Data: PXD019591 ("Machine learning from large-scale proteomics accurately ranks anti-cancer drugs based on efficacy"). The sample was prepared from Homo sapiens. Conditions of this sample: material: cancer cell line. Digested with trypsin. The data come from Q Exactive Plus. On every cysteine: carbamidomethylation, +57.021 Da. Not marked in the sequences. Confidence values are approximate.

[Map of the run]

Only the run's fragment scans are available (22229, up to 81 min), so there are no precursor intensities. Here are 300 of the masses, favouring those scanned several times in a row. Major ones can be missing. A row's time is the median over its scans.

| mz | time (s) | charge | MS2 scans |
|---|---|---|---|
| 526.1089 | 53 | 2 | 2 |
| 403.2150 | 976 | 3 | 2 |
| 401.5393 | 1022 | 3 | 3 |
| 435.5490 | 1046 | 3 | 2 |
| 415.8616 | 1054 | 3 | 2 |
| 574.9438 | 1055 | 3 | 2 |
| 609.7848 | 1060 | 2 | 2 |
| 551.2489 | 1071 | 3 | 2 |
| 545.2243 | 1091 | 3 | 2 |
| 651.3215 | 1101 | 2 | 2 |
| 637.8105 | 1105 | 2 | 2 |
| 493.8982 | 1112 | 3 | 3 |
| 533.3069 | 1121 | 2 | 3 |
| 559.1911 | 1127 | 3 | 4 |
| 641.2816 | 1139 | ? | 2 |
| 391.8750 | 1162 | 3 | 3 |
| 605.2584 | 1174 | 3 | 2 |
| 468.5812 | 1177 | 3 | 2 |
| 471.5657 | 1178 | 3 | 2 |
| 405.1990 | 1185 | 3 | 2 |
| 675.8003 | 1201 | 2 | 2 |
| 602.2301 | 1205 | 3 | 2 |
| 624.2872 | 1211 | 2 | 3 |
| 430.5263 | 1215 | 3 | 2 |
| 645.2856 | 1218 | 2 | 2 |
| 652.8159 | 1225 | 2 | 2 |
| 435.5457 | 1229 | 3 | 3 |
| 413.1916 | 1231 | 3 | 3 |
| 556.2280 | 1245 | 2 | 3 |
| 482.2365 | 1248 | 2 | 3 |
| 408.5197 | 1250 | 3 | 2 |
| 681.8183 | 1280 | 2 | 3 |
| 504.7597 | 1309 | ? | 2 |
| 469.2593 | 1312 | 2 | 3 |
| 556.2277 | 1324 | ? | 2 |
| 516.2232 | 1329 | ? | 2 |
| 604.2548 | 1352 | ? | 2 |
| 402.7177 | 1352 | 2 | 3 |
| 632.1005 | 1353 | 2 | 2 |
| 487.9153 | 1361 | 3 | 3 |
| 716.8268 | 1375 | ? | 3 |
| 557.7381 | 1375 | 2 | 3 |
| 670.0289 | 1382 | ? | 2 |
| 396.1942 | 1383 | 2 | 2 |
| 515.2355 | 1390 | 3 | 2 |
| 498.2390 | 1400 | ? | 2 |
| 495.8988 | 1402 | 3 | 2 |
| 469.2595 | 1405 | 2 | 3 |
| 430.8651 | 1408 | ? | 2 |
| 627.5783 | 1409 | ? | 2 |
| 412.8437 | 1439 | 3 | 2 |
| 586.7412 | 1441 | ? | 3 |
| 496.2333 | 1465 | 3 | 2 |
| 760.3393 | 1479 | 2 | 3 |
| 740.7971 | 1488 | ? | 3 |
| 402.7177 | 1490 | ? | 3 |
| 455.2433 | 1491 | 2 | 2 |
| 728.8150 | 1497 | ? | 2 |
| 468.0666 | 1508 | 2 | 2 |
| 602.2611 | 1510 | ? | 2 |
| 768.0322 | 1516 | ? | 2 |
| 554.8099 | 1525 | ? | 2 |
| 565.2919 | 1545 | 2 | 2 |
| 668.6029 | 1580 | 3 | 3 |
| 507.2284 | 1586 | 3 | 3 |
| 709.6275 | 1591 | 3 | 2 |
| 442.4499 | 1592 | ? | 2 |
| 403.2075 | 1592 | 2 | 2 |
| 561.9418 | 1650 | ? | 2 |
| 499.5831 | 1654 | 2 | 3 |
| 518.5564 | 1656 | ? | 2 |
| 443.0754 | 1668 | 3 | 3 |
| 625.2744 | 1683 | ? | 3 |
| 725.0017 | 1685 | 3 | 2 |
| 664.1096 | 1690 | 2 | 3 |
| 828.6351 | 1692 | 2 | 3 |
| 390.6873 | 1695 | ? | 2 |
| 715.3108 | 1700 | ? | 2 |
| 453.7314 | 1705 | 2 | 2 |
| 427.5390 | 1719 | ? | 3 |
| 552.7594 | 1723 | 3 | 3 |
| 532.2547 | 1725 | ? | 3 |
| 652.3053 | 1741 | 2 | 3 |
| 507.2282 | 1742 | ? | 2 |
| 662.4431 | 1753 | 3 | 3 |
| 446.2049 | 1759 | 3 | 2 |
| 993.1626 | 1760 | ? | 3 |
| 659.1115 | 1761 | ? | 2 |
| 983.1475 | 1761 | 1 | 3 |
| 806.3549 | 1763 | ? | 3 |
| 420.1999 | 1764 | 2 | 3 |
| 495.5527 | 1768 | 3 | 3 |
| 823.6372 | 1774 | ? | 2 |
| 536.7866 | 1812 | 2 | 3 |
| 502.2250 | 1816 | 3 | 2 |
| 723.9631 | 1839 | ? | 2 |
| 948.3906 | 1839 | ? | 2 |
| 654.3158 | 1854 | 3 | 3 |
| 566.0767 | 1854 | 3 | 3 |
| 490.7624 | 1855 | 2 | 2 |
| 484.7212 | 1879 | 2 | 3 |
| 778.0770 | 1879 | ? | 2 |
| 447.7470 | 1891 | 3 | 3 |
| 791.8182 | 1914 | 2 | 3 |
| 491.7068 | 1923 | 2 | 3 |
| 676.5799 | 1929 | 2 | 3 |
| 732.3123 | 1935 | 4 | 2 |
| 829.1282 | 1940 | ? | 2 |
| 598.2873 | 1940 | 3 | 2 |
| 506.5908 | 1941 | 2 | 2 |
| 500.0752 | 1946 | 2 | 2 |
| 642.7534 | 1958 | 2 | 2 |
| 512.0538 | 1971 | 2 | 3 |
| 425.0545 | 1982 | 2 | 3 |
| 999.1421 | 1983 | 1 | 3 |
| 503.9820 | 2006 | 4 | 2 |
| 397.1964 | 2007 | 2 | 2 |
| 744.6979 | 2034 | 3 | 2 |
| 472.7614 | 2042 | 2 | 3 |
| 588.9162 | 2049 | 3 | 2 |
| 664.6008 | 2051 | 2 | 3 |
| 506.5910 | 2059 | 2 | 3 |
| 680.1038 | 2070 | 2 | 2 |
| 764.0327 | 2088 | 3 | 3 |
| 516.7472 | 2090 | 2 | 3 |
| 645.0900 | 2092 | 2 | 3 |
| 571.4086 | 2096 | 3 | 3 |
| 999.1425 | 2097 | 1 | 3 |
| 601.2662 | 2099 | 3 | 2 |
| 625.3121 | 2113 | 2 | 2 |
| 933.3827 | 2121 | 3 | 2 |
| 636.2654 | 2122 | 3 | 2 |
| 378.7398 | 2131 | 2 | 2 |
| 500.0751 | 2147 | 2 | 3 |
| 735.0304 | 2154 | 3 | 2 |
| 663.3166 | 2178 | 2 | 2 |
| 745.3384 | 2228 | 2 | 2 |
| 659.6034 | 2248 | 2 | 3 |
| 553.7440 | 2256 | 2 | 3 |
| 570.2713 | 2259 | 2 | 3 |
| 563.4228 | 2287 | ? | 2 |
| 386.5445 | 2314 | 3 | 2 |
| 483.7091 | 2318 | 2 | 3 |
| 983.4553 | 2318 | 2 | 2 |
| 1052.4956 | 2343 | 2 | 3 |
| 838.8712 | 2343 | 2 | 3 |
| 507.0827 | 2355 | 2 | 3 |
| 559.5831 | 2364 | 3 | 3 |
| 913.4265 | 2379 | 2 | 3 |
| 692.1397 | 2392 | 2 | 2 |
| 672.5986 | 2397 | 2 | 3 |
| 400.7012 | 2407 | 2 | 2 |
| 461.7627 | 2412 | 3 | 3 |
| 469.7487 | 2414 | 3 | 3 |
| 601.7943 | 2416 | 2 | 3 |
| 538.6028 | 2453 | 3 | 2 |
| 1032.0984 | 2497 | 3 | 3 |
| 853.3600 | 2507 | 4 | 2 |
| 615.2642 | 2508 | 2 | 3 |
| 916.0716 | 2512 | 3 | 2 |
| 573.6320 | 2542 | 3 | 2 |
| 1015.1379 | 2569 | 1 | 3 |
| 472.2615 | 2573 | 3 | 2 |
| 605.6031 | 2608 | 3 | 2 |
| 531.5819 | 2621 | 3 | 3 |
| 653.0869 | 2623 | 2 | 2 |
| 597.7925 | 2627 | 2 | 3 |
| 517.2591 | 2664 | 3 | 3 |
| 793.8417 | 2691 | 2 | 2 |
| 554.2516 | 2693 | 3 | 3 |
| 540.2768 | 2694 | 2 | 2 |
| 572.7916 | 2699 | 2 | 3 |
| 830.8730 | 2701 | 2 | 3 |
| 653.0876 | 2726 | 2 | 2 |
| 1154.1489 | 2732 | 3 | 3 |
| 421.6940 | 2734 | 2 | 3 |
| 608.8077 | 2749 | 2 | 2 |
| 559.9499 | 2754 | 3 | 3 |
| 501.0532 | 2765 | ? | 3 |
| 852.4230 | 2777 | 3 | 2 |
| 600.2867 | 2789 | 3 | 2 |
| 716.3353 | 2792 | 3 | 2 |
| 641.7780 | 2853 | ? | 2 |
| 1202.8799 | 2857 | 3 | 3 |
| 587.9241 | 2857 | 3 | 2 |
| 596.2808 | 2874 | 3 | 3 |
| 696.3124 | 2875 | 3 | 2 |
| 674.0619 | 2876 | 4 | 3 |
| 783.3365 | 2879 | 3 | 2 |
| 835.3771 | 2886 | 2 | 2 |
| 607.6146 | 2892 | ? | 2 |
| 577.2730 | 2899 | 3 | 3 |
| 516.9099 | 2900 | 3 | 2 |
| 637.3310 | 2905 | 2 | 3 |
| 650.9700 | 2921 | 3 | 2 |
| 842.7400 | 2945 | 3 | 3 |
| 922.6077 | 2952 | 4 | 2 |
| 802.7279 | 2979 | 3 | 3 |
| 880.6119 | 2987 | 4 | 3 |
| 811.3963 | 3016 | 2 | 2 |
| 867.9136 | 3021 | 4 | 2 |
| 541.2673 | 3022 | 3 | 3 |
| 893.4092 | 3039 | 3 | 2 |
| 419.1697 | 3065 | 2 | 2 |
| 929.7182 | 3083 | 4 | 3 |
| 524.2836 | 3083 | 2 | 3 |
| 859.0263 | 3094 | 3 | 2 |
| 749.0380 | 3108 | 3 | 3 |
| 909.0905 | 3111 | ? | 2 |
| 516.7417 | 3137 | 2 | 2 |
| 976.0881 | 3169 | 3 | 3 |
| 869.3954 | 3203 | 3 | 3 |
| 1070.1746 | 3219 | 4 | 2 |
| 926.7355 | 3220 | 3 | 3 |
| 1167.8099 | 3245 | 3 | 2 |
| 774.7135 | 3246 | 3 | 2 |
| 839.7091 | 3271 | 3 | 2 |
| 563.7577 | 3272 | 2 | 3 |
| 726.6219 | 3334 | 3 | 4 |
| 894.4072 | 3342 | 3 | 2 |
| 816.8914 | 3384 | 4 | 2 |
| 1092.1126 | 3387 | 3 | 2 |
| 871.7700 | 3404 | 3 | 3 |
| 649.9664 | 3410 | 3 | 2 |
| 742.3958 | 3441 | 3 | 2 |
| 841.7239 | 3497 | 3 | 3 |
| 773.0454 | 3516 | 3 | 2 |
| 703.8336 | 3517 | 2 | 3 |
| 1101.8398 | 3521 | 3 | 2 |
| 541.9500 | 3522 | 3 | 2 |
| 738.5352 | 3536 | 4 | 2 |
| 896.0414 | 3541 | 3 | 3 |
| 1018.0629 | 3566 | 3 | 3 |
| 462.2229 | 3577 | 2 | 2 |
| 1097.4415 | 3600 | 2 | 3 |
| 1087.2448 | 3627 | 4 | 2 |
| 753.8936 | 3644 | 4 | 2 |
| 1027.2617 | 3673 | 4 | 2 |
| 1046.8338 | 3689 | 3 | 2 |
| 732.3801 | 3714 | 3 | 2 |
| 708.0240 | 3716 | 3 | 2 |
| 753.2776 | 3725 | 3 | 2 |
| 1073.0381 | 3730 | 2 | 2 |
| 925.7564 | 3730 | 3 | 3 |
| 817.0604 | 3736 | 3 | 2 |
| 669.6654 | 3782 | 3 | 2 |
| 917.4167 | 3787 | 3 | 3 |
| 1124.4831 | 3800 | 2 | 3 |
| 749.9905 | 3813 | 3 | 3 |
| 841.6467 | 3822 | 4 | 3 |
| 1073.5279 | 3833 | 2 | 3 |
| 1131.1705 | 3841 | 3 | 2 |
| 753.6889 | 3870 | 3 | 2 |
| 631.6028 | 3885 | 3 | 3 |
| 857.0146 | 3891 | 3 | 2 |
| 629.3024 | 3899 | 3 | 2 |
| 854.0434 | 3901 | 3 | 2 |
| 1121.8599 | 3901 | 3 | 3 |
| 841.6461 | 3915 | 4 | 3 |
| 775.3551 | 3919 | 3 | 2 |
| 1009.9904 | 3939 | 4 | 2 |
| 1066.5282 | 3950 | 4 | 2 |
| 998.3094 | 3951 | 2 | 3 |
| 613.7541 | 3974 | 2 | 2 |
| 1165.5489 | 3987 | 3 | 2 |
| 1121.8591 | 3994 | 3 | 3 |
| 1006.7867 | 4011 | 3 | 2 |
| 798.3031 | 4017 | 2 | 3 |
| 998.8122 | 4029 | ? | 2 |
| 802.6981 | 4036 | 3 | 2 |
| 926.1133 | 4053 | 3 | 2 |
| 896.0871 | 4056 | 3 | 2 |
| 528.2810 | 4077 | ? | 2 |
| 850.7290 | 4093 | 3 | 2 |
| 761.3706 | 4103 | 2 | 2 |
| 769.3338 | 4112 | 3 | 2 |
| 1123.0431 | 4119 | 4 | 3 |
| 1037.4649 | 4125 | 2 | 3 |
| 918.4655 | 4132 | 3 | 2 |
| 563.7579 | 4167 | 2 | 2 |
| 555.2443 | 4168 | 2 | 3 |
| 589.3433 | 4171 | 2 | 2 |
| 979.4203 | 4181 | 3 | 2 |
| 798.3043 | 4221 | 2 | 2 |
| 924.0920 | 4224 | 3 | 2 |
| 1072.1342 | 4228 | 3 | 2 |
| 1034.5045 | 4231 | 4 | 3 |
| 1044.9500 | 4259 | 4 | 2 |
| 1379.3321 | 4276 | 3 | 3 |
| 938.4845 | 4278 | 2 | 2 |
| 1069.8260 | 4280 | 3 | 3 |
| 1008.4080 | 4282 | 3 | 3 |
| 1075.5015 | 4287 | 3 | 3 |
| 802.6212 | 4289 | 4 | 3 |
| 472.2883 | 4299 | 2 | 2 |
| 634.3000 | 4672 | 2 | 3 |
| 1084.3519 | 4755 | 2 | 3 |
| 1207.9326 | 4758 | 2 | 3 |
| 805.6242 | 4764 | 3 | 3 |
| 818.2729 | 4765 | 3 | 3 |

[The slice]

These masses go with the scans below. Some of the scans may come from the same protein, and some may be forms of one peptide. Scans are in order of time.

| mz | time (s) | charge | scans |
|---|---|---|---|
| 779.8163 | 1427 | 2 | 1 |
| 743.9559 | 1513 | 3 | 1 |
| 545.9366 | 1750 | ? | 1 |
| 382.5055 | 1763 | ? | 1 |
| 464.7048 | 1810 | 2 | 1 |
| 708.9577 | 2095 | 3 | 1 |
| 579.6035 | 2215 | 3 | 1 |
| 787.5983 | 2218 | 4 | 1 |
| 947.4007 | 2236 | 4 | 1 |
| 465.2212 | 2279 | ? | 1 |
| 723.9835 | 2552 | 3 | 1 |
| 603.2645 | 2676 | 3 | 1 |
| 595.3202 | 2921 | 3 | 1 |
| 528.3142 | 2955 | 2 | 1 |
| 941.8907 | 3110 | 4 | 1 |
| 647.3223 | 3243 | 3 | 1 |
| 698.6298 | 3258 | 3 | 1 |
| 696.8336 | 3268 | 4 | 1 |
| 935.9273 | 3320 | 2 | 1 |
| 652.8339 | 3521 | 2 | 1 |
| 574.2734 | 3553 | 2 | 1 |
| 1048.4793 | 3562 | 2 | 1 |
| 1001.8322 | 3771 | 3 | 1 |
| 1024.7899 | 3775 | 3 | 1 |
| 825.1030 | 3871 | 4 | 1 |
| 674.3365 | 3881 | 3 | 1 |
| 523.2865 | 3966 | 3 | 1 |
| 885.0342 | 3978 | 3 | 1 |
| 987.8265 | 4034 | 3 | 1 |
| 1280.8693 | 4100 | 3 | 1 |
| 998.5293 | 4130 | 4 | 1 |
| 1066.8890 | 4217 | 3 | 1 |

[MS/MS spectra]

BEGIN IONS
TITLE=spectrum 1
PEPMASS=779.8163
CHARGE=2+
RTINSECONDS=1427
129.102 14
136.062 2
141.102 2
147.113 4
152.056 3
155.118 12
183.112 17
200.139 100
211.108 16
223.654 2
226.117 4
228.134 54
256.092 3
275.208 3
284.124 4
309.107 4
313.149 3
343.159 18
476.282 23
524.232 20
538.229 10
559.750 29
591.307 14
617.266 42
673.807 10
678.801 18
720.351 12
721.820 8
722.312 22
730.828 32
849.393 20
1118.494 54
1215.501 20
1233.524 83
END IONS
Best hit: NLDAS[+79.9663]EEEDSNKK
Posterior probability: 99%
Ions assigned: [(129.102, "y1-H2O"), (147.113, "y1"), (200.139, "a2"), (211.108, "b2-NH3"), (228.134, "b2"), (275.208, "y2"), (343.159, "b3"), (476.282, "y4"), (524.232, "y9-H3PO4++"), (559.750, "y10-H3PO4++"), (591.307, "y5"), (617.266, "y11-H3PO4++"), (673.807, "y12-H3PO4++"), (720.351, "y6"), (730.828, "precursor-H3PO4++"), (849.393, "y7"), (1118.494, "y10-H3PO4"), (1233.524, "y11-H3PO4")]

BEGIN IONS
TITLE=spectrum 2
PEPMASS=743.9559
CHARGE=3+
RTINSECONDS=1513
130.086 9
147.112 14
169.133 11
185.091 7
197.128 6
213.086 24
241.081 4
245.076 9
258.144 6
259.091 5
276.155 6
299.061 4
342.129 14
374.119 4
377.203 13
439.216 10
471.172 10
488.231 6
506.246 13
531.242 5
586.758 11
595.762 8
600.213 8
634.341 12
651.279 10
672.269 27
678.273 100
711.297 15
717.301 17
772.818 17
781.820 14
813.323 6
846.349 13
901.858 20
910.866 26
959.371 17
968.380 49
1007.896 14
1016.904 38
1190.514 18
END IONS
Best hit: VPDEEENEES[+79.9663]DNEKETEK
Posterior probability: 99%
Ions assigned: [(130.086, "y1-NH3"), (147.112, "y1"), (169.133, "a2"), (185.091, "internal PD-CO"), (197.128, "b2"), (213.086, "internal PD"), (241.081, "internal EE-H2O"), (245.076, "internal DE"), (258.144, "y2-H2O"), (259.091, "internal EE"), (276.155, "y2"), (342.129, "internal PDE"), (374.119, "internal DEE"), (377.203, "y3"), (439.216, "y7++"), (471.172, "internal PDEE"), (488.231, "y4-H2O"), (506.246, "y4"), (531.242, "y9-H3PO4++"), (595.762, "y10-H3PO4++"), (600.213, "internal PDEEE"), (634.341, "y5"), (711.297, "precursor-H3PO4+++"), (717.301, "y12-H3PO4++"), (781.820, "y13-H3PO4++"), (813.323, "b7"), (846.349, "y14-H3PO4++"), (910.866, "y15-H3PO4++"), (968.380, "y16-H3PO4++"), (1016.904, "y17-H3PO4++"), (1190.514, "y10-H3PO4")]

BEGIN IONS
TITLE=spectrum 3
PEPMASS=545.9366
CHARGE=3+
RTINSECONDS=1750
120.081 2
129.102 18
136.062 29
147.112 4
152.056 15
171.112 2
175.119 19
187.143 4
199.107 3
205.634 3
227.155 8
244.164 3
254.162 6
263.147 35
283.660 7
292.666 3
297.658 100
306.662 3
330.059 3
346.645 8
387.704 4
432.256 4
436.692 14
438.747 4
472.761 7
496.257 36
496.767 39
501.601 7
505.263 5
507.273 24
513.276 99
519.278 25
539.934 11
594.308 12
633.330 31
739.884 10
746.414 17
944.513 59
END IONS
Best hit: RPRDS[+79.9663]PTLSNSGIR
Posterior probability: 99%
Ions assigned: [(171.112, "internal GI"), (175.119, "y1"), (199.107, "internal PT"), (205.634, "b3++"), (254.162, "b2"), (263.147, "b4++"), (297.658, "b5-H3PO4++"), (346.645, "b5++"), (432.256, "y4"), (436.692, "b7-H2O++"), (472.761, "y9++"), (496.767, "b9-H3PO4++"), (507.273, "b4-H2O"), (513.276, "precursor-H3PO4+++"), (539.934, "precursor-H2O+++"), (594.308, "b5-H3PO4"), (633.330, "y6"), (746.414, "y7"), (944.513, "y9")]

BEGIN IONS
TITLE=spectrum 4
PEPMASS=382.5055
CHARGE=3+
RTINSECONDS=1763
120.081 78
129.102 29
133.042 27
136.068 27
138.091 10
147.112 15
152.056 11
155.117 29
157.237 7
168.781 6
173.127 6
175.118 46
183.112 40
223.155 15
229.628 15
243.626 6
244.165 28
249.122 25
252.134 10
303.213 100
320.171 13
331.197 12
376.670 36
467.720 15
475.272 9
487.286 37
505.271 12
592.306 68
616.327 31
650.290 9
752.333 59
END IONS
Best hit: IS[+79.9663]ICSSDKR
Posterior probability: 99%
Ions assigned: [(133.042, "imm. C(cam)"), (175.118, "y1"), (183.112, "b2-H3PO4"), (303.213, "y2"), (376.670, "y6++"), (467.720, "y8-H3PO4++"), (505.271, "y4"), (592.306, "y5"), (752.333, "y6")]

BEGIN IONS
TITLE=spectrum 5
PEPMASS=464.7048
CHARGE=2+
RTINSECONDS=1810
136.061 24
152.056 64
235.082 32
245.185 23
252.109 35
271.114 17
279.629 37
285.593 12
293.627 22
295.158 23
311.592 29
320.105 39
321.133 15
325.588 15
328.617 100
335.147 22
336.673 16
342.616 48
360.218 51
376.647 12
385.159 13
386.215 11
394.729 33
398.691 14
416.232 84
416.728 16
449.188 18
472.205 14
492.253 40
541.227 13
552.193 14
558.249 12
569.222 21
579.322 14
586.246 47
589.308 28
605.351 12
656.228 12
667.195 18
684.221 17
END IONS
Best hit: NHS[+79.9663]QHIL
Posterior probability: 99%
Ions assigned: [(235.082, "b2-NH3"), (245.185, "y2"), (252.109, "b2"), (293.627, "b5-H3PO4++"), (321.133, "b3-H3PO4"), (342.616, "b5++"), (449.188, "b4-H3PO4"), (579.322, "y5-H3PO4"), (586.246, "b5-H3PO4"), (656.228, "a5"), (667.195, "b5-NH3"), (684.221, "b5")]

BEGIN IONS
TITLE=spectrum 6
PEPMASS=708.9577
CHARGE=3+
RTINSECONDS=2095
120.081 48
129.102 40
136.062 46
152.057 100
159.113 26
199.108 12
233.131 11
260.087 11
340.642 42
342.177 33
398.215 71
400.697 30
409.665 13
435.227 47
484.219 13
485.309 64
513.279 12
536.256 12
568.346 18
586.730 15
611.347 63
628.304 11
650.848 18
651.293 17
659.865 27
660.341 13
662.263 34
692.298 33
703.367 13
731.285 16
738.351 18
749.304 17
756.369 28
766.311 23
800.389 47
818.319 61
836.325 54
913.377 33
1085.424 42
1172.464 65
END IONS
Best hit: RATS[+79.9663]PSSSVSGDFDDGHHSV
Posterior probability: 85%
Lower-ranked matches: RAT[+79.9663]SPSSSVSGDFDDGHHSV (confidence 10%)
Localization is not certain.
Ions assigned under the best match: [(120.081, "imm. F"), (260.087, "internal SGD"), (340.642, "b6++"), (342.177, "y3"), (398.215, "b4-H3PO4"), (536.256, "y5"), (586.730, "y11++"), (651.293, "y6"), (662.263, "b6-H2O"), (749.304, "b7-H2O"), (756.369, "b8-H3PO4"), (766.311, "y7"), (836.325, "b8-H2O"), (913.377, "y8"), (1085.424, "y10"), (1172.464, "y11")]

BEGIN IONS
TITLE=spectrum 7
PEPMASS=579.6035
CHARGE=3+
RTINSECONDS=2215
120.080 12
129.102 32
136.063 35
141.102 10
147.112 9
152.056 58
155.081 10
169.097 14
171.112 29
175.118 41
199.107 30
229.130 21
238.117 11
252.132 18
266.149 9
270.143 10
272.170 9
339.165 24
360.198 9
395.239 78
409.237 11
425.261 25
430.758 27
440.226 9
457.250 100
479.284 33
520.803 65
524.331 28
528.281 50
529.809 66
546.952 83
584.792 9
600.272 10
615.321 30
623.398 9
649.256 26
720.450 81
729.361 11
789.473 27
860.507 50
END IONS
Best hit: TPS[+79.9663]TVTLNNNSAPANR
Posterior probability: 40%
Lower-ranked matches: TPST[+79.9663]VTLNNNSAPANR (confidence 20%); TPSTVT[+79.9663]LNNNSAPANR (confidence 20%)
Localization is not certain.
Ions assigned under the best match: [(171.112, "a2"), (175.118, "y1"), (199.107, "b2"), (229.130, "y4++"), (360.198, "y3"), (440.226, "y4-NH3"), (457.250, "y4"), (615.321, "y6"), (649.256, "b6-H2O"), (729.361, "y7")]

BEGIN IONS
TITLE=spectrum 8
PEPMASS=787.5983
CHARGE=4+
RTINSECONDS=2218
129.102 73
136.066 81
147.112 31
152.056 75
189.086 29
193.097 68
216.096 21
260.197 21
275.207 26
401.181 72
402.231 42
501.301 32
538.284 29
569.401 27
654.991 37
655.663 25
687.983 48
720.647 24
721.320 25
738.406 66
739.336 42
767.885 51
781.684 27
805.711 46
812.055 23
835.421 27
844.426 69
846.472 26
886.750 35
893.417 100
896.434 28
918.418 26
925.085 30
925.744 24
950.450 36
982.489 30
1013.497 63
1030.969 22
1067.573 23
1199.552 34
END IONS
Best hit: AS[+79.9663]TNNESSNHSFGSLGSLSDKESETPEKK
Posterior probability: 20%
Lower-ranked matches: ASTNNES[+79.9663]SNHSFGSLGSLSDKESETPEKK (confidence 15%); ASTNNESS[+79.9663]NHSFGSLGSLSDKESETPEKK (confidence 15%); AST[+79.9663]NNESSNHSFGSLGSLSDKESETPEKK (confidence 5%)
Localization is not certain.
Ions assigned under the best match: [(129.102, "y1-H2O"), (147.112, "y1"), (275.207, "y2"), (501.301, "y4"), (538.284, "y9++"), (767.885, "y14++"), (1013.497, "y19++")]

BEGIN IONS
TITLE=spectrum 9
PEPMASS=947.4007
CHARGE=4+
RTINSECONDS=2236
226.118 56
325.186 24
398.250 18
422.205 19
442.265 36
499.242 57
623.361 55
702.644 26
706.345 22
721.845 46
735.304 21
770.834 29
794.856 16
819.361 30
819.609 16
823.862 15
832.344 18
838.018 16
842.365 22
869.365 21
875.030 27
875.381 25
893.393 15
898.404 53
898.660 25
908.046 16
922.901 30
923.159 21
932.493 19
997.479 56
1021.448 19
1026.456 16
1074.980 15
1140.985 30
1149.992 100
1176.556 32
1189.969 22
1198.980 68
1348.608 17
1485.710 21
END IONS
Best hit: IWDPTPSHT[+79.9663]PAGAATPGRGDT[+79.9663]PGHAT[+79.9663]PGHGGATSSAR
Posterior probability: 15%
Lower-ranked matches: IWDPT[+79.9663]PSHTPAGAATPGRGDT[+79.9663]PGHAT[+79.9663]PGHGGATSSAR (confidence 15%); IWDPTPS[+79.9663]HTPAGAATPGRGDT[+79.9663]PGHAT[+79.9663]PGHGGATSSAR (confidence 5%); IWDPTPSHTPAGAAT[+79.9663]PGRGDT[+79.9663]PGHAT[+79.9663]PGHGGATSSAR (confidence 5%)
Localization is not certain.
Ions assigned under the best match: [(226.118, "internal PAG"), (422.205, "y9++"), (499.242, "y11++"), (706.345, "y8"), (721.845, "y16-H3PO4++"), (735.304, "y22+++"), (770.834, "y16++"), (922.901, "precursor-H3PO4++++"), (923.159, "precursor-H3PO4++++ 13C"), (997.479, "y11"), (1074.980, "b21-H3PO4++"), (1485.710, "b15-H3PO4")]

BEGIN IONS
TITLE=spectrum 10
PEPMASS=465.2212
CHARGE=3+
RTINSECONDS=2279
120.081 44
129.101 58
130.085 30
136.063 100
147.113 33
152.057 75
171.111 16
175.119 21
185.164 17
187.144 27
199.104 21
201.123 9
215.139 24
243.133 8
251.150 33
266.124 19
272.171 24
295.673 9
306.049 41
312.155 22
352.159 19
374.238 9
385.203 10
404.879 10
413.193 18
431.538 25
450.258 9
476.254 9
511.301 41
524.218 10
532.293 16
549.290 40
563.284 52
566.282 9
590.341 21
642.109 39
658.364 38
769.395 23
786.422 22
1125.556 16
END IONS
Best hit: TPS[+79.9663]EIQFHQVK
Posterior probability: 98%
Ions assigned: [(120.081, "imm. F"), (129.101, "y1-H2O"), (130.085, "y1-NH3"), (147.113, "y1"), (171.111, "a2"), (199.104, "b2"), (374.238, "y3"), (385.203, "y6-NH3++"), (413.193, "internal QFH"), (431.538, "y10+++"), (450.258, "y7++"), (511.301, "y4"), (549.290, "y9-H3PO4++"), (658.364, "y5"), (769.395, "y6-NH3"), (786.422, "y6")]

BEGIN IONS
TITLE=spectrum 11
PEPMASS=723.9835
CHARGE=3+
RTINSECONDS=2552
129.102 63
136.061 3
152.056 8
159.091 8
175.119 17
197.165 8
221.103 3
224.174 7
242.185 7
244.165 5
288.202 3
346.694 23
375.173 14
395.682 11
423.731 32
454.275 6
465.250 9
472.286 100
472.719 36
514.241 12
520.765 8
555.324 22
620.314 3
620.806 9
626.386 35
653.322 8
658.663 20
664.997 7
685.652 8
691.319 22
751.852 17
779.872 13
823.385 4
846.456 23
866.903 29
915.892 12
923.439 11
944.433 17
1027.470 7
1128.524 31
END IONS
Best hit: KLSSWDQAET[+79.9663]PGHT[+79.9663]PSLR
Posterior probability: 85%
Ions assigned: [(159.091, "imm. W"), (175.119, "y1"), (224.174, "b2-H2O"), (242.185, "b2"), (288.202, "y2"), (346.694, "y6-H3PO4++"), (395.682, "y6++"), (423.731, "y8-H3PO4++"), (454.275, "y4-H2O"), (472.286, "y4"), (472.719, "y8++"), (514.241, "b9-H2O++"), (555.324, "y5-H3PO4"), (691.319, "precursor-H3PO4+++"), (846.456, "y8-H3PO4"), (915.892, "y16-H3PO4++"), (944.433, "y8"), (1128.524, "b10-H3PO4")]

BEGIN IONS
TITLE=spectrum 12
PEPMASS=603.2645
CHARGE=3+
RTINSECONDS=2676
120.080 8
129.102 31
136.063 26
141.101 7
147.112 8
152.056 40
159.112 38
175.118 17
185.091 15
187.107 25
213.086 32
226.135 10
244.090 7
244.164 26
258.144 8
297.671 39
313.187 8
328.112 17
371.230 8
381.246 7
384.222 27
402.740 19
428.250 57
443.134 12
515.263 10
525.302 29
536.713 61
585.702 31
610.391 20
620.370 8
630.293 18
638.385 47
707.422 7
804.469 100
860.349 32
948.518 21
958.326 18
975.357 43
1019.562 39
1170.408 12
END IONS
Best hit: KELGPLPDDDDMAS[+79.9663]PK
Posterior probability: 99%
Ions assigned: [(129.102, "y1-H2O"), (147.112, "y1"), (185.091, "internal PD-CO"), (213.086, "internal PD"), (244.164, "y2"), (258.144, "b2"), (313.187, "y3-H3PO4"), (328.112, "internal PDD"), (371.230, "b3"), (381.246, "internal LGPL"), (384.222, "y4-H3PO4"), (428.250, "b4"), (515.263, "y5-H3PO4"), (525.302, "b5"), (536.713, "y10-H3PO4++"), (585.702, "y10++"), (610.391, "a6"), (620.370, "b6-H2O"), (630.293, "y6-H3PO4"), (638.385, "b6"), (860.349, "y8-H3PO4"), (958.326, "y8"), (1170.408, "y10")]

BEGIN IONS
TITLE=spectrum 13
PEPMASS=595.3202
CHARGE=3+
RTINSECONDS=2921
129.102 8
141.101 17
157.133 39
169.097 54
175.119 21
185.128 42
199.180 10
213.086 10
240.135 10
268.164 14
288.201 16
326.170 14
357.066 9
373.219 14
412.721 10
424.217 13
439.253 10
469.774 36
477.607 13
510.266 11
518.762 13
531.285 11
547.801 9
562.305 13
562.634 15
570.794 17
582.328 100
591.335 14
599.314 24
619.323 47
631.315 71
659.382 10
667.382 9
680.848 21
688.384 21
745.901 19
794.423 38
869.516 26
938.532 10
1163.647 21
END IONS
Best hit: ALAPAVPQS[+79.9663]PLKNELR
Posterior probability: 99%
Ions assigned: [(141.101, "internal AP-CO"), (157.133, "a2"), (169.097, "internal AP"), (175.119, "y1"), (185.128, "b2"), (240.135, "internal APA"), (268.164, "internal PAV"), (288.201, "y2"), (469.774, "y8-H3PO4++"), (510.266, "y13+++"), (518.762, "y8++"), (531.285, "y4"), (582.328, "y10-H3PO4++"), (631.315, "y10++"), (659.382, "y5"), (667.382, "y12-H3PO4++"), (680.848, "y11++"), (869.516, "y7"), (938.532, "y8-H3PO4"), (1163.647, "y10-H3PO4")]

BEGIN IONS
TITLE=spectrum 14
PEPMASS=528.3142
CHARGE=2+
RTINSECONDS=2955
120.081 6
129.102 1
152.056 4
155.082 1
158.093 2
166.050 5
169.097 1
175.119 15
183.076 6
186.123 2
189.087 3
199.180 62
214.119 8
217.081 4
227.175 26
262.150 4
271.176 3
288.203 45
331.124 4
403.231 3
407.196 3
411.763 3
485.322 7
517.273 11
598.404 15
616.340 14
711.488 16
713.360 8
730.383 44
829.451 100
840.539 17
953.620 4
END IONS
Best hit: LIVNVNDLR
Posterior probability: 99%
Ions assigned: [(158.093, "y1-NH3"), (175.119, "y1"), (186.123, "internal VN-CO"), (199.180, "a2"), (214.119, "internal VN"), (227.175, "b2"), (271.176, "y2-NH3"), (288.203, "y2"), (403.231, "y3"), (517.273, "y4"), (616.340, "y5"), (713.360, "y6-NH3"), (730.383, "y6"), (829.451, "y7")]

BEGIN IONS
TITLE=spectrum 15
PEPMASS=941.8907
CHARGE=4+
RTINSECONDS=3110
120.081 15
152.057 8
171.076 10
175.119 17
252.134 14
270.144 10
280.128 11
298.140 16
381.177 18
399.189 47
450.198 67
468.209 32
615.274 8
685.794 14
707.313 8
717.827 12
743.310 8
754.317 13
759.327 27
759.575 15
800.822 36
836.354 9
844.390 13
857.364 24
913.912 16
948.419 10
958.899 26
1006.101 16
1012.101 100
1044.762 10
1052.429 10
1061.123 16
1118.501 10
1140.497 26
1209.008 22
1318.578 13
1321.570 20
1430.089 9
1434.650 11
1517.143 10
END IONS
Best hit: [-17.0265]-QSVTSFPDADAFHHQVHDDDLLS[+79.9663]SSEEECKDR
Posterior probability: 45%
Lower-ranked matches: [-17.0265]-QSVTSFPDADAFHHQVHDDDLLSS[+79.9663]SEEECKDR (confidence 40%)
Localization is not certain.
Ions assigned under the best match: [(120.081, "imm. F"), (171.076, "a2"), (175.119, "y1"), (270.144, "a3"), (280.128, "b3-H2O"), (298.140, "b3"), (381.177, "b4-H2O"), (399.189, "b4"), (468.209, "b5-H2O"), (615.274, "b6-H2O"), (707.313, "y5"), (717.827, "y12-H3PO4++"), (836.354, "y6"), (958.899, "y16-H3PO4++"), (1044.762, "y26+++"), (1052.429, "y8"), (1318.578, "y22-H3PO4++"), (1321.570, "y11-H3PO4"), (1434.650, "y12-H3PO4")]

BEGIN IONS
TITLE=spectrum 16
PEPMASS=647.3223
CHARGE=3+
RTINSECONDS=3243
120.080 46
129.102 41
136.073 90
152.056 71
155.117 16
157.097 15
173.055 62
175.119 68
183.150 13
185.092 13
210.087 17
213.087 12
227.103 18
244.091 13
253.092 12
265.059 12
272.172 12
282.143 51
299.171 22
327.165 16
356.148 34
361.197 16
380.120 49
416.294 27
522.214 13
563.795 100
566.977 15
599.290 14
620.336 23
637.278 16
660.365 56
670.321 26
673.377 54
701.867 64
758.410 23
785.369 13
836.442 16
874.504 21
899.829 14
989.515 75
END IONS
Best hit: SGS[+79.9663]LLYLHDTLEDIKR
Posterior probability: 50%
Lower-ranked matches: S[+79.9663]GSLLYLHDTLEDIKR (confidence 50%)
Localization is not certain.
Ions assigned under the best match: [(136.073, "imm. Y"), (175.119, "y1"), (253.092, "internal HD"), (327.165, "b4-H3PO4"), (416.294, "y3"), (563.795, "y9++"), (620.336, "y10++"), (660.365, "y5"), (701.867, "y11++"), (758.410, "y12++"), (874.504, "y7"), (989.515, "y8")]

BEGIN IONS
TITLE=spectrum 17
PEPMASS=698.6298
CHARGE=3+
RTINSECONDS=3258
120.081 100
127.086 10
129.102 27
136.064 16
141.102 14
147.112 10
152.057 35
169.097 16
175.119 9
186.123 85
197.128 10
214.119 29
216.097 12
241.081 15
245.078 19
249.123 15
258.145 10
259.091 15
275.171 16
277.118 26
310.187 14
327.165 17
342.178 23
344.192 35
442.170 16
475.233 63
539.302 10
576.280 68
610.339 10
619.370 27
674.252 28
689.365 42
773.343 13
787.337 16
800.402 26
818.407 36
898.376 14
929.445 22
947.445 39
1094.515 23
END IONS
Best hit: NVQSTQDEFEELTMS[+79.9663]QK
Posterior probability: 99%
Ions assigned: [(120.081, "imm. F"), (129.102, "y1-H2O"), (147.112, "y1"), (186.123, "a2"), (214.119, "b2"), (216.097, "internal QS"), (241.081, "internal EE-H2O"), (245.078, "internal DE"), (249.123, "internal EF-CO"), (258.145, "y2-NH3"), (259.091, "internal EE"), (275.171, "y2"), (277.118, "internal EF"), (342.178, "b3"), (344.192, "y3-H3PO4"), (442.170, "y3"), (475.233, "y4-H3PO4"), (576.280, "y5-H3PO4"), (674.252, "y5"), (689.365, "y6-H3PO4"), (773.343, "b7"), (787.337, "y6"), (818.407, "y7-H3PO4"), (898.376, "y7-H2O"), (947.445, "y8-H3PO4"), (1094.515, "y9-H3PO4")]

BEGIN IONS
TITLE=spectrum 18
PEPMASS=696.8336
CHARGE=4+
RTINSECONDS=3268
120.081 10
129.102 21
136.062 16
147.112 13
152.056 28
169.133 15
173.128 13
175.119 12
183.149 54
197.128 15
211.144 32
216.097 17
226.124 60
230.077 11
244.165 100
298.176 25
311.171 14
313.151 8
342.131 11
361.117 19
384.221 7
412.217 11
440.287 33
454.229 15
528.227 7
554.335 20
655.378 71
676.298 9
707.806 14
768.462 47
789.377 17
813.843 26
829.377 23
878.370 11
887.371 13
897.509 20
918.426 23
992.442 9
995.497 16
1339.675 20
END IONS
Best hit: GSVPLSSS[+79.9663]PPATHFPDETEITNPVPK
Posterior probability: 45%
Lower-ranked matches: GSVPLS[+79.9663]SSPPATHFPDETEITNPVPK (confidence 15%); GS[+79.9663]VPLSSSPPATHFPDETEITNPVPK (confidence 15%); GSVPLSS[+79.9663]SPPATHFPDETEITNPVPK (confidence 10%)
Localization is not certain.
Ions assigned under the best match: [(120.081, "imm. F"), (129.102, "y1-H2O"), (147.112, "y1"), (169.133, "internal VP-CO"), (183.149, "internal PL-CO"), (197.128, "internal VP"), (211.144, "internal PL"), (216.097, "internal TN"), (244.165, "y2"), (298.176, "internal PLS"), (311.171, "internal NPV"), (313.151, "internal TNP"), (342.131, "internal PDE"), (412.217, "internal TNPV"), (440.287, "y4"), (554.335, "y5"), (655.378, "y6"), (768.462, "y7"), (829.377, "b16++"), (897.509, "y8"), (995.497, "y18++"), (1339.675, "y12")]

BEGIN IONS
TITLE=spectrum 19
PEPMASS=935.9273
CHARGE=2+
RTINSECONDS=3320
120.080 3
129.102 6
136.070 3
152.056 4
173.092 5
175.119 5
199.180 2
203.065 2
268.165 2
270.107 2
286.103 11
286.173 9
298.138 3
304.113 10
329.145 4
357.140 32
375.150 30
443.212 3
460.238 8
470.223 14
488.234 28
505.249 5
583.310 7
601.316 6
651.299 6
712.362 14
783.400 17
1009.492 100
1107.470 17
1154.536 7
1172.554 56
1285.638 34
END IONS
Best hit: SDTAIIYPEAPEELS[+79.9663]R
Posterior probability: 99%
Ions assigned: [(173.092, "internal TA"), (175.119, "y1"), (203.065, "b2"), (268.165, "internal TAI-H2O"), (286.103, "b3-H2O"), (286.173, "internal TAI"), (298.138, "internal PEA"), (304.113, "b3"), (357.140, "b4-H2O"), (375.150, "b4"), (460.238, "a5"), (470.223, "b5-H2O"), (488.234, "b5"), (505.249, "y9-H3PO4++"), (583.310, "b6-H2O"), (601.316, "b6"), (712.362, "y6-H3PO4"), (783.400, "y7-H3PO4"), (1009.492, "y9-H3PO4"), (1107.470, "y9"), (1172.554, "y10-H3PO4"), (1285.638, "y11-H3PO4")]

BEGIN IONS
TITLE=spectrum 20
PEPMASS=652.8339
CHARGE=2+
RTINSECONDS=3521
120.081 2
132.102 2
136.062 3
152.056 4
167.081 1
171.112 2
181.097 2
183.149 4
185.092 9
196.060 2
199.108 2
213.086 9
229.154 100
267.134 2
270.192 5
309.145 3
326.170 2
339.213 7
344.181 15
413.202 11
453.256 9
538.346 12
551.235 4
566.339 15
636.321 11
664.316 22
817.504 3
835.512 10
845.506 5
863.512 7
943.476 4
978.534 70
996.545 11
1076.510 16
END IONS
Best hit: RLS[+79.9663]NLPTVDPI
Posterior probability: 99%
Ions assigned: [(132.102, "y1"), (171.112, "internal PT-CO"), (181.097, "internal PT-H2O"), (185.092, "internal DP-CO"), (199.108, "internal PT"), (213.086, "internal DP"), (229.154, "y2"), (270.192, "b2"), (326.170, "y3-H2O"), (339.213, "b3-H3PO4"), (344.181, "y3"), (413.202, "internal PTVD"), (453.256, "b4-H3PO4"), (551.235, "b4"), (566.339, "b5-H3PO4"), (636.321, "a5"), (664.316, "b5"), (863.512, "b8-H3PO4"), (943.476, "b8-H2O"), (978.534, "b9-H3PO4"), (1076.510, "b9")]

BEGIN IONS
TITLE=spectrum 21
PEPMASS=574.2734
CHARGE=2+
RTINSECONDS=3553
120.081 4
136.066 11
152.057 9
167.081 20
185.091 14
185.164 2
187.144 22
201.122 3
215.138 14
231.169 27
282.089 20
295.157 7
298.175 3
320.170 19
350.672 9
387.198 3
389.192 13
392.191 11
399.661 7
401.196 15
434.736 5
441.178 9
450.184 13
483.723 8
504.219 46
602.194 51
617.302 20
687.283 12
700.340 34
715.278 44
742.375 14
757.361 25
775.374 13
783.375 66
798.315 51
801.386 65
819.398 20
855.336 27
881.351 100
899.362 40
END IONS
Best hit: RYS[+79.9663]DLTTLV
Posterior probability: 99%
Ions assigned: [(231.169, "y2"), (320.170, "b2"), (389.192, "b3-H3PO4"), (399.661, "b6-H2O++"), (450.184, "b7-H2O++"), (504.219, "b4-H3PO4"), (602.194, "b4"), (617.302, "b5-H3PO4"), (687.283, "a5"), (715.278, "b5"), (798.315, "b6-H2O"), (819.398, "b7-H3PO4"), (899.362, "b7-H2O")]

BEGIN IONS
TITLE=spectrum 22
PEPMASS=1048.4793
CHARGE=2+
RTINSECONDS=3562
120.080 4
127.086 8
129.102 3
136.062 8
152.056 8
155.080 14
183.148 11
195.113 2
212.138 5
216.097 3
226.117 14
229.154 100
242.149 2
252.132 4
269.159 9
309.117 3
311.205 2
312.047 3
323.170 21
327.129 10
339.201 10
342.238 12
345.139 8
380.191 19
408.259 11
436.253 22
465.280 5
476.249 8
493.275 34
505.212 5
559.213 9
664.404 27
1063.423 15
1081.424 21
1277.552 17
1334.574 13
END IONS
Best hit: ESQMTPSHGGS[+79.9663]PVGPPQLPI
Posterior probability: 60%
Lower-ranked matches: ESQMT[+79.9663]PSHGGSPVGPPQLPI (confidence 20%); ESQMTPS[+79.9663]HGGSPVGPPQLPI (confidence 5%)
Localization is not certain.
Ions assigned under the best match: [(127.086, "internal GP-CO"), (155.080, "internal GP"), (195.113, "internal PP"), (216.097, "internal SQ"), (226.117, "internal PQ"), (229.154, "y2"), (242.149, "internal QL"), (252.132, "internal GPP"), (323.170, "internal PPQ"), (327.129, "b3-H2O"), (339.201, "internal PQL"), (342.238, "y3"), (345.139, "b3"), (380.191, "internal GPPQ"), (436.253, "internal PPQL"), (559.213, "b5-H2O"), (664.404, "y6"), (1081.424, "b11-H3PO4"), (1277.552, "b13-H3PO4"), (1334.574, "b14-H3PO4")]

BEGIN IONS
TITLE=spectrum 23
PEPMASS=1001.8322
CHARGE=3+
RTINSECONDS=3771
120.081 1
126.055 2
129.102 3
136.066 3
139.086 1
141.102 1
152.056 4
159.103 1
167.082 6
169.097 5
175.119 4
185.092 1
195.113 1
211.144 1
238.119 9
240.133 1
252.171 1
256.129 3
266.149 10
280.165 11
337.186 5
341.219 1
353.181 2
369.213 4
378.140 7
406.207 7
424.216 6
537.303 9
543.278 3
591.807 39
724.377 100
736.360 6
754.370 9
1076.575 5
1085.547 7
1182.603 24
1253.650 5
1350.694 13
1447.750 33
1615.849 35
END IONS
Best hit: S[+79.9663]PLGSTASAPAPSALPAPPAPPVFHGMLER
Posterior probability: 85%
Ions assigned: [(120.081, "imm. F"), (141.102, "internal AP-CO"), (167.082, "b2-H3PO4"), (169.097, "internal AP"), (175.119, "y1"), (185.092, "internal PS"), (195.113, "internal PP"), (211.144, "internal PL"), (238.119, "internal SAP-H2O"), (240.133, "internal APA"), (256.129, "internal SAP"), (266.149, "internal PAP"), (280.165, "b3-H3PO4"), (337.186, "b4-H3PO4"), (353.181, "internal PAPS"), (369.213, "internal PSAL"), (378.140, "b3"), (424.216, "b5-H3PO4"), (537.303, "internal PAPSAL"), (543.278, "y9++"), (591.807, "y10++"), (724.377, "y13++"), (754.370, "b9-H3PO4"), (1076.575, "y21++"), (1085.547, "y9"), (1182.603, "y10"), (1253.650, "y11"), (1350.694, "y12"), (1447.750, "y13"), (1615.849, "y15")]

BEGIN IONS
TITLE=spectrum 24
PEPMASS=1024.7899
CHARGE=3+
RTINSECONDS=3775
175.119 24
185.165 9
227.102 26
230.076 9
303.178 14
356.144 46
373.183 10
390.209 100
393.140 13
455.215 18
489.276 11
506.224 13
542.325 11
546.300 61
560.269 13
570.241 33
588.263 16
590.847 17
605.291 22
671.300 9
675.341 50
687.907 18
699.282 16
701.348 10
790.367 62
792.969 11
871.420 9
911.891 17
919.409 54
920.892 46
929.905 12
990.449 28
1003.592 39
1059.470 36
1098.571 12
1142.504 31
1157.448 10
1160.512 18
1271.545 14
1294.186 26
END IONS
Best hit: VLDNYLTSPLPEEVDETS[+79.9663]AEDEGVSQR
Posterior probability: 98%
Ions assigned: [(175.119, "y1"), (185.165, "a2"), (227.102, "internal PE"), (230.076, "internal DN"), (303.178, "y2"), (356.144, "internal PEE"), (373.183, "y3-NH3"), (390.209, "y3"), (393.140, "internal DNY"), (455.215, "internal PEEV"), (489.276, "y4"), (506.224, "internal LDNY"), (546.300, "y5"), (570.241, "internal PEEVD"), (588.263, "b5-NH3"), (605.291, "b5"), (675.341, "y6"), (699.282, "internal PEEVDE"), (701.348, "b6-NH3"), (790.367, "y7"), (919.409, "y8"), (929.905, "y17-H3PO4++"), (990.449, "y9"), (1059.470, "y10-H3PO4"), (1098.571, "b10-H2O"), (1157.448, "y10"), (1160.512, "y11-H3PO4")]

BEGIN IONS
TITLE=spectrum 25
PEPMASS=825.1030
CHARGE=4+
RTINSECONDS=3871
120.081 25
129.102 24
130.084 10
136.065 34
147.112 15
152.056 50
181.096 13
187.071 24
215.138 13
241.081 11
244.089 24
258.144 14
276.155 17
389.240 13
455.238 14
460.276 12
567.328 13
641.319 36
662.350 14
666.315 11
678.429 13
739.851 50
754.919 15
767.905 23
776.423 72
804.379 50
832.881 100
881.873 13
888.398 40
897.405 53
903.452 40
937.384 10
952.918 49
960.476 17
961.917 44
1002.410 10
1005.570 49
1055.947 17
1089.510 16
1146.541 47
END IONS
Best hit: AFVHWYVGEGMEEGEFS[+79.9663]EAREDMAALEK
Posterior probability: 99%
Ions assigned: [(120.081, "imm. F"), (129.102, "y1-H2O"), (130.084, "y1-NH3"), (147.112, "y1"), (187.071, "internal GE"), (258.144, "y2-H2O"), (276.155, "y2"), (389.240, "y3"), (455.238, "b4"), (460.276, "y4"), (641.319, "b5"), (662.350, "y6"), (666.315, "y12-H3PO4++"), (739.851, "y13-H3PO4++"), (804.379, "b6"), (832.881, "y15-H3PO4++"), (881.873, "y15++"), (888.398, "y8-H2O"), (897.405, "y16-H3PO4++"), (903.452, "b7"), (937.384, "y16-H2O++"), (960.476, "b8"), (961.917, "y17-H3PO4++"), (1002.410, "y17-NH3++"), (1055.947, "y19-H3PO4++"), (1089.510, "b9"), (1146.541, "b10")]

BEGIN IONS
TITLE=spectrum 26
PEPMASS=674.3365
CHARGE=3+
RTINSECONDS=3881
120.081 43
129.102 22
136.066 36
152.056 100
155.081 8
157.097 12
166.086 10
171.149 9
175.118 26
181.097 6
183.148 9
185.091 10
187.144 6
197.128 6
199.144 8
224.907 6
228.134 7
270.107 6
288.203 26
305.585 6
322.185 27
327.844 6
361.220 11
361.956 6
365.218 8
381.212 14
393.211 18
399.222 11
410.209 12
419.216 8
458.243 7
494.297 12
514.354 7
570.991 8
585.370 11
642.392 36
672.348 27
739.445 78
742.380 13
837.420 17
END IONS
Best hit: SPLTILQDDNSPGT[+79.9663]LTLR
Posterior probability: 50%
Lower-ranked matches: SPLTILQDDNSPGTLT[+79.9663]LR (confidence 40%)
Localization is not certain.
Ions assigned under the best match: [(157.097, "a2"), (175.118, "y1"), (185.091, "b2"), (288.203, "y2"), (381.212, "b4-H2O"), (399.222, "b4"), (410.209, "y7-H2O++"), (419.216, "y7++"), (494.297, "b5-H2O"), (585.370, "y5-H3PO4"), (642.392, "y6-H3PO4"), (739.445, "y7-H3PO4"), (837.420, "y7")]

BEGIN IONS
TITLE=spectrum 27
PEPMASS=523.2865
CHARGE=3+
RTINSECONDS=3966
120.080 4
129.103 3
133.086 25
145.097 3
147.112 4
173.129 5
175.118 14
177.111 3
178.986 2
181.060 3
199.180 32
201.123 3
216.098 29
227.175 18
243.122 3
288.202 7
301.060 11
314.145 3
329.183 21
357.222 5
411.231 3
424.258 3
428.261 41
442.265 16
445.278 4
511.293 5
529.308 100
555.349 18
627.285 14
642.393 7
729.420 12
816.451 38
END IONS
Best hit: LISQIVSSITAS[+79.9663]LR
Posterior probability: 99%
Ions assigned: [(173.129, "internal IS-CO"), (175.118, "y1"), (199.180, "a2"), (201.123, "internal IS"), (216.098, "internal SQ"), (227.175, "b2"), (288.202, "y2"), (314.145, "y5++"), (329.183, "internal ISQ"), (357.222, "y3-H3PO4"), (424.258, "b4-H2O"), (428.261, "y4-H3PO4"), (442.265, "b4"), (529.308, "y5-H3PO4"), (555.349, "b5"), (627.285, "y5"), (642.393, "y6-H3PO4"), (729.420, "y7-H3PO4"), (816.451, "y8-H3PO4")]

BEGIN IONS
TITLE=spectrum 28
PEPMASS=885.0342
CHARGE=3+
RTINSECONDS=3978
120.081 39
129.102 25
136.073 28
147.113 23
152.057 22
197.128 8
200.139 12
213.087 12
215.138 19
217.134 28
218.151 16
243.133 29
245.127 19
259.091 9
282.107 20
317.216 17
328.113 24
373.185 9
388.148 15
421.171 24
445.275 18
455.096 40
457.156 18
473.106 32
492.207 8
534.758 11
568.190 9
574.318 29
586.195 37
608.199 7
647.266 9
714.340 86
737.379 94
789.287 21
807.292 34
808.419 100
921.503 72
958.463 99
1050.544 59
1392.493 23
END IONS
Best hit: EEFAS[+79.9663]TCPDDEEIELAYEQVAK
Posterior probability: 65%
Lower-ranked matches: EEFAST[+79.9663]CPDDEEIELAYEQVAK (confidence 35%)
Localization is not certain.
Ions assigned under the best match: [(120.081, "imm. F"), (129.102, "y1-H2O"), (136.073, "imm. Y"), (147.113, "y1"), (200.139, "y2-H2O"), (213.087, "internal PD"), (215.138, "internal EI-CO"), (218.151, "y2"), (243.133, "internal EI"), (259.091, "b2"), (317.216, "y3"), (328.113, "internal PDD"), (388.148, "b3-H2O"), (421.171, "internal YEQ"), (445.275, "y4"), (457.156, "internal PDDE"), (492.207, "internal AYEQ"), (574.318, "y5"), (586.195, "internal PDDEE"), (647.266, "b6-H3PO4"), (737.379, "y6"), (807.292, "b7-H3PO4"), (808.419, "y7"), (921.503, "y8"), (1050.544, "y9"), (1392.493, "b12-H3PO4")]

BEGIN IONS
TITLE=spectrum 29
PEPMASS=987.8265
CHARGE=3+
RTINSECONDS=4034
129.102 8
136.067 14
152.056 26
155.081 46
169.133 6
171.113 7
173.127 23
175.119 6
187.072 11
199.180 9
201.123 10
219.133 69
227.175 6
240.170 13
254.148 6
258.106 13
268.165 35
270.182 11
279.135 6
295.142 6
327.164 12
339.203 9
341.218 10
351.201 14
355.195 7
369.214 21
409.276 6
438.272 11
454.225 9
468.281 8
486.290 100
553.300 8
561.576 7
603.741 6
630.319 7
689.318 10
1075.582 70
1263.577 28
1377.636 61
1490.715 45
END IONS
Best hit: unidentified

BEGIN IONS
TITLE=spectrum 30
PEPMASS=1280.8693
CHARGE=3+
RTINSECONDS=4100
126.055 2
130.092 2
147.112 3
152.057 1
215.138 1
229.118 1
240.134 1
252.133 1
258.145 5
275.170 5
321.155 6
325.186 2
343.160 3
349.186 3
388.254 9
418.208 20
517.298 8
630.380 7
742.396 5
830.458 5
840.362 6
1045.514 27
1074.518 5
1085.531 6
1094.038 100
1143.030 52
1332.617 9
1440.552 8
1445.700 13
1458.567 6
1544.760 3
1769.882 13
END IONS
Best hit: VENMDIS[+79.9663]DEEEGGAPPPGS[+79.9663]PQVLEEDEAELELQK
Posterior probability: 90%
Ions assigned: [(147.112, "y1"), (229.118, "b2"), (252.133, "internal PPG"), (258.145, "y2-NH3"), (275.170, "y2"), (325.186, "internal PQV"), (343.160, "b3"), (349.186, "internal PPPG"), (388.254, "y3"), (517.298, "y4"), (630.380, "y5"), (742.396, "y6-NH3"), (830.458, "y7"), (1045.514, "y19-H3PO4++"), (1074.518, "y9"), (1094.038, "y20-H3PO4++"), (1143.030, "y20++"), (1332.617, "y11"), (1445.700, "y12"), (1458.567, "b14-H3PO4"), (1544.760, "y13"), (1769.882, "y15")]

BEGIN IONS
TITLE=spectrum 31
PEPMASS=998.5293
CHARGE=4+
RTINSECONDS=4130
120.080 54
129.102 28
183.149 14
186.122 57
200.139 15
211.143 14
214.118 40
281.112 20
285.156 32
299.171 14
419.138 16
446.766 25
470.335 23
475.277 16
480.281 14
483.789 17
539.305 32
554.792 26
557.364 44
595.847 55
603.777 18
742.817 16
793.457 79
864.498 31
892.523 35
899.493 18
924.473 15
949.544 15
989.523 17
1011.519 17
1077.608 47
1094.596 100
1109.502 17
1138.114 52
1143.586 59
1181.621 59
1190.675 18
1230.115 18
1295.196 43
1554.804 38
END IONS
Best hit: NVAKPSPVVGQLIDLSSPLIQLS[+79.9663]PEADKENVDSPLLK
Posterior probability: 90%
Ions assigned: [(129.102, "y1-H2O"), (183.149, "internal PL-CO"), (186.122, "a2"), (200.139, "internal AK"), (211.143, "internal PL"), (214.118, "b2"), (285.156, "b3"), (299.171, "b6++"), (446.766, "b9++"), (470.335, "y4"), (475.277, "b10++"), (480.281, "internal PSPVV"), (539.305, "b11++"), (557.364, "y5"), (595.847, "b12++"), (793.457, "b8"), (892.523, "b9"), (949.544, "b10"), (989.523, "y18-H3PO4++"), (1077.608, "b11"), (1094.596, "y20-H3PO4++"), (1138.114, "y21-H3PO4++"), (1143.586, "y20++"), (1181.621, "y22-H3PO4++"), (1554.804, "y14")]

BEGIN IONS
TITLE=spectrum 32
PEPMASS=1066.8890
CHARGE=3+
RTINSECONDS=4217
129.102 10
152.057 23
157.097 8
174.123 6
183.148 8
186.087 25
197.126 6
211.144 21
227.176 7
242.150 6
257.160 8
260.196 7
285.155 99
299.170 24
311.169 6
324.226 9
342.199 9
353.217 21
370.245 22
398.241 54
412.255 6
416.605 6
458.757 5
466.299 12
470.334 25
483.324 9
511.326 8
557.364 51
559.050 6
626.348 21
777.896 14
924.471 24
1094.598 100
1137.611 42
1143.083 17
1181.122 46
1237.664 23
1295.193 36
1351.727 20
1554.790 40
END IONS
Compared with scan 31, this peptide measures about 792.44 Da lighter. The peaks in common include scan 31's y4, y5 and y14. Shifted by that mass: that scan's b10 to 157.097 (b2 here).
Best hit: VGQLIDLSSPLIQLS[+79.9663]PEADKENVDSPLLK
Posterior probability: 85%
Ions assigned: [(129.102, "a2"), (157.097, "b2"), (183.148, "internal PL-CO"), (186.087, "internal GQ"), (211.144, "internal PL"), (227.176, "internal LI"), (242.150, "internal QL"), (257.160, "a3"), (260.196, "y2"), (285.155, "b3"), (299.170, "internal GQL"), (324.226, "internal PLI"), (342.199, "internal LID"), (370.245, "a4"), (398.241, "b4"), (412.255, "internal GQLI"), (470.334, "y4"), (483.324, "a5"), (511.326, "b5"), (557.364, "y5"), (626.348, "b6"), (777.896, "y14++"), (1094.598, "y20-H3PO4++"), (1554.790, "y14")]

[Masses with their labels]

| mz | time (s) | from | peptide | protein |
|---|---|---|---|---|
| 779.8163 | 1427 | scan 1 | NLDAS[+79.9663]EEEDSNKK | ZRANB2 |
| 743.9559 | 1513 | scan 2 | VPDEEENEES[+79.9663]DNEKETEK | TOP2A |
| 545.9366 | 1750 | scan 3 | RPRDS[+79.9663]PTLSNSGIR | ATP13A1 |
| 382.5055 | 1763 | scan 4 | IS[+79.9663]ICSSDKR | HDAC1 |
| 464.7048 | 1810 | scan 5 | NHS[+79.9663]QHIL | ARHGAP15 |
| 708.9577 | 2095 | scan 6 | RATS[+79.9663]PSSSVSGDFDDGHHSV (site uncertain) | PBRM1 |
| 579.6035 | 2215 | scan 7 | TPS[+79.9663]TVTLNNNSAPANR (site uncertain) | KIDINS220 |
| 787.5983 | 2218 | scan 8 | AS[+79.9663]TNNESSNHSFGSLGSLSDKESETPEKK (only a guess) | TLK1, if the peptide is right |
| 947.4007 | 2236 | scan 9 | IWDPTPSHT[+79.9663]PAGAATPGRGDT[+79.9663]PGHAT[+79.9663]PGHGGATSSAR (only a guess) | SF3B1, if the peptide is right |
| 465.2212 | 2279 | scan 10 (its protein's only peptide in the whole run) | TPS[+79.9663]EIQFHQVK | MAP4K2 (rests on one peptide) |
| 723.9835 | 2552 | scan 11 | KLSSWDQAET[+79.9663]PGHT[+79.9663]PSLR | SF3B1 |
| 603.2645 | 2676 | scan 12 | KELGPLPDDDDMAS[+79.9663]PK | PBRM1 |
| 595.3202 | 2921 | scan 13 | ALAPAVPQS[+79.9663]PLKNELR | HJURP |
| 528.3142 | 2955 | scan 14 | LIVNVNDLR | MCM3 |
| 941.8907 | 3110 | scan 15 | [-17.0265]-QSVTSFPDADAFHHQVHDDDLLS[+79.9663]SSEEECKDR (site uncertain) | EMD |
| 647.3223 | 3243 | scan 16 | SGS[+79.9663]LLYLHDTLEDIKR (site uncertain) | VCPIP1 |
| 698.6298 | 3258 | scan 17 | NVQSTQDEFEELTMS[+79.9663]QK | DCK |
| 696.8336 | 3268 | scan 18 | GSVPLSSS[+79.9663]PPATHFPDETEITNPVPK (site uncertain) | TOP2A |
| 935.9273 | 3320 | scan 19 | SDTAIIYPEAPEELS[+79.9663]R | ZEB2 |
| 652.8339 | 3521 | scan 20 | RLS[+79.9663]NLPTVDPI | PBRM1 |
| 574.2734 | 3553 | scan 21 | RYS[+79.9663]DLTTLV | MCM3 |
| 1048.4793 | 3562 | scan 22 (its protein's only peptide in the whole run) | ESQMTPSHGGS[+79.9663]PVGPPQLPI (site uncertain) | BRPF1 (rests on one peptide) |
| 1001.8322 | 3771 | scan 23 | S[+79.9663]PLGSTASAPAPSALPAPPAPPVFHGMLER | SETDB1 |
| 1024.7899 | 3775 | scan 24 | VLDNYLTSPLPEEVDETS[+79.9663]AEDEGVSQR | CLIC1 |
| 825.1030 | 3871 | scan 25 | AFVHWYVGEGMEEGEFS[+79.9663]EAREDMAALEK | TUBA1B (or a close relative) |
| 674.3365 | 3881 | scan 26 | SPLTILQDDNSPGT[+79.9663]LTLR (site uncertain) | CDCA3 |
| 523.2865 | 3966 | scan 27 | LISQIVSSITAS[+79.9663]LR | TUBA1B (or a close relative) |
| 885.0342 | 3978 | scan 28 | EEFAS[+79.9663]TCPDDEEIELAYEQVAK (site uncertain) | CLIC1 |
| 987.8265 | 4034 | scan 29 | unlabelled | - |
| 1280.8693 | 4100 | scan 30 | VENMDIS[+79.9663]DEEEGGAPPPGS[+79.9663]PQVLEEDEAELELQK | SART1 |
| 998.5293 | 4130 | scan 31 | NVAKPSPVVGQLIDLSSPLIQLS[+79.9663]PEADKENVDSPLLK | GTSE1 |
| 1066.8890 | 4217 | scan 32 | VGQLIDLSSPLIQLS[+79.9663]PEADKENVDSPLLK | GTSE1 |

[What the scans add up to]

- Scans 2 and 18: 2 peptides of DNA topoisomerase 2-alpha (TOP2A, P11388). These scans cover residues 1097-1114 and 1386-1411 of its 1531 residues.
- Scans 6, 12 and 20: 3 peptides of Protein polybromo-1 (PBRM1, Q86U86). These scans cover residues 7-26, 37-47 and 623-638 of its 1689 residues.
- Scans 14 and 21: 2 peptides of DNA replication licensing factor MCM3 (MCM3, P25205). These scans cover residues 47-55 and 158-166 of its 808 residues.
- Scans 24 and 28: 2 peptides of Chloride intracellular channel protein 1 (CLIC1, O00299). These scans cover residues 139-165 and 217-238 of its 241 residues.
- Scans 25 and 27: 2 peptides of Tubulin alpha-1B chain (TUBA1B, P68363). These scans cover residues 230-243 and 403-430 of its 451 residues. Each could also come from a close relative.
- Scans 31 and 32: 2 peptides of G2 and S phase-expressed protein 1 (GTSE1, Q9NYZ3). These scans cover residues 702-738 of its 739 residues.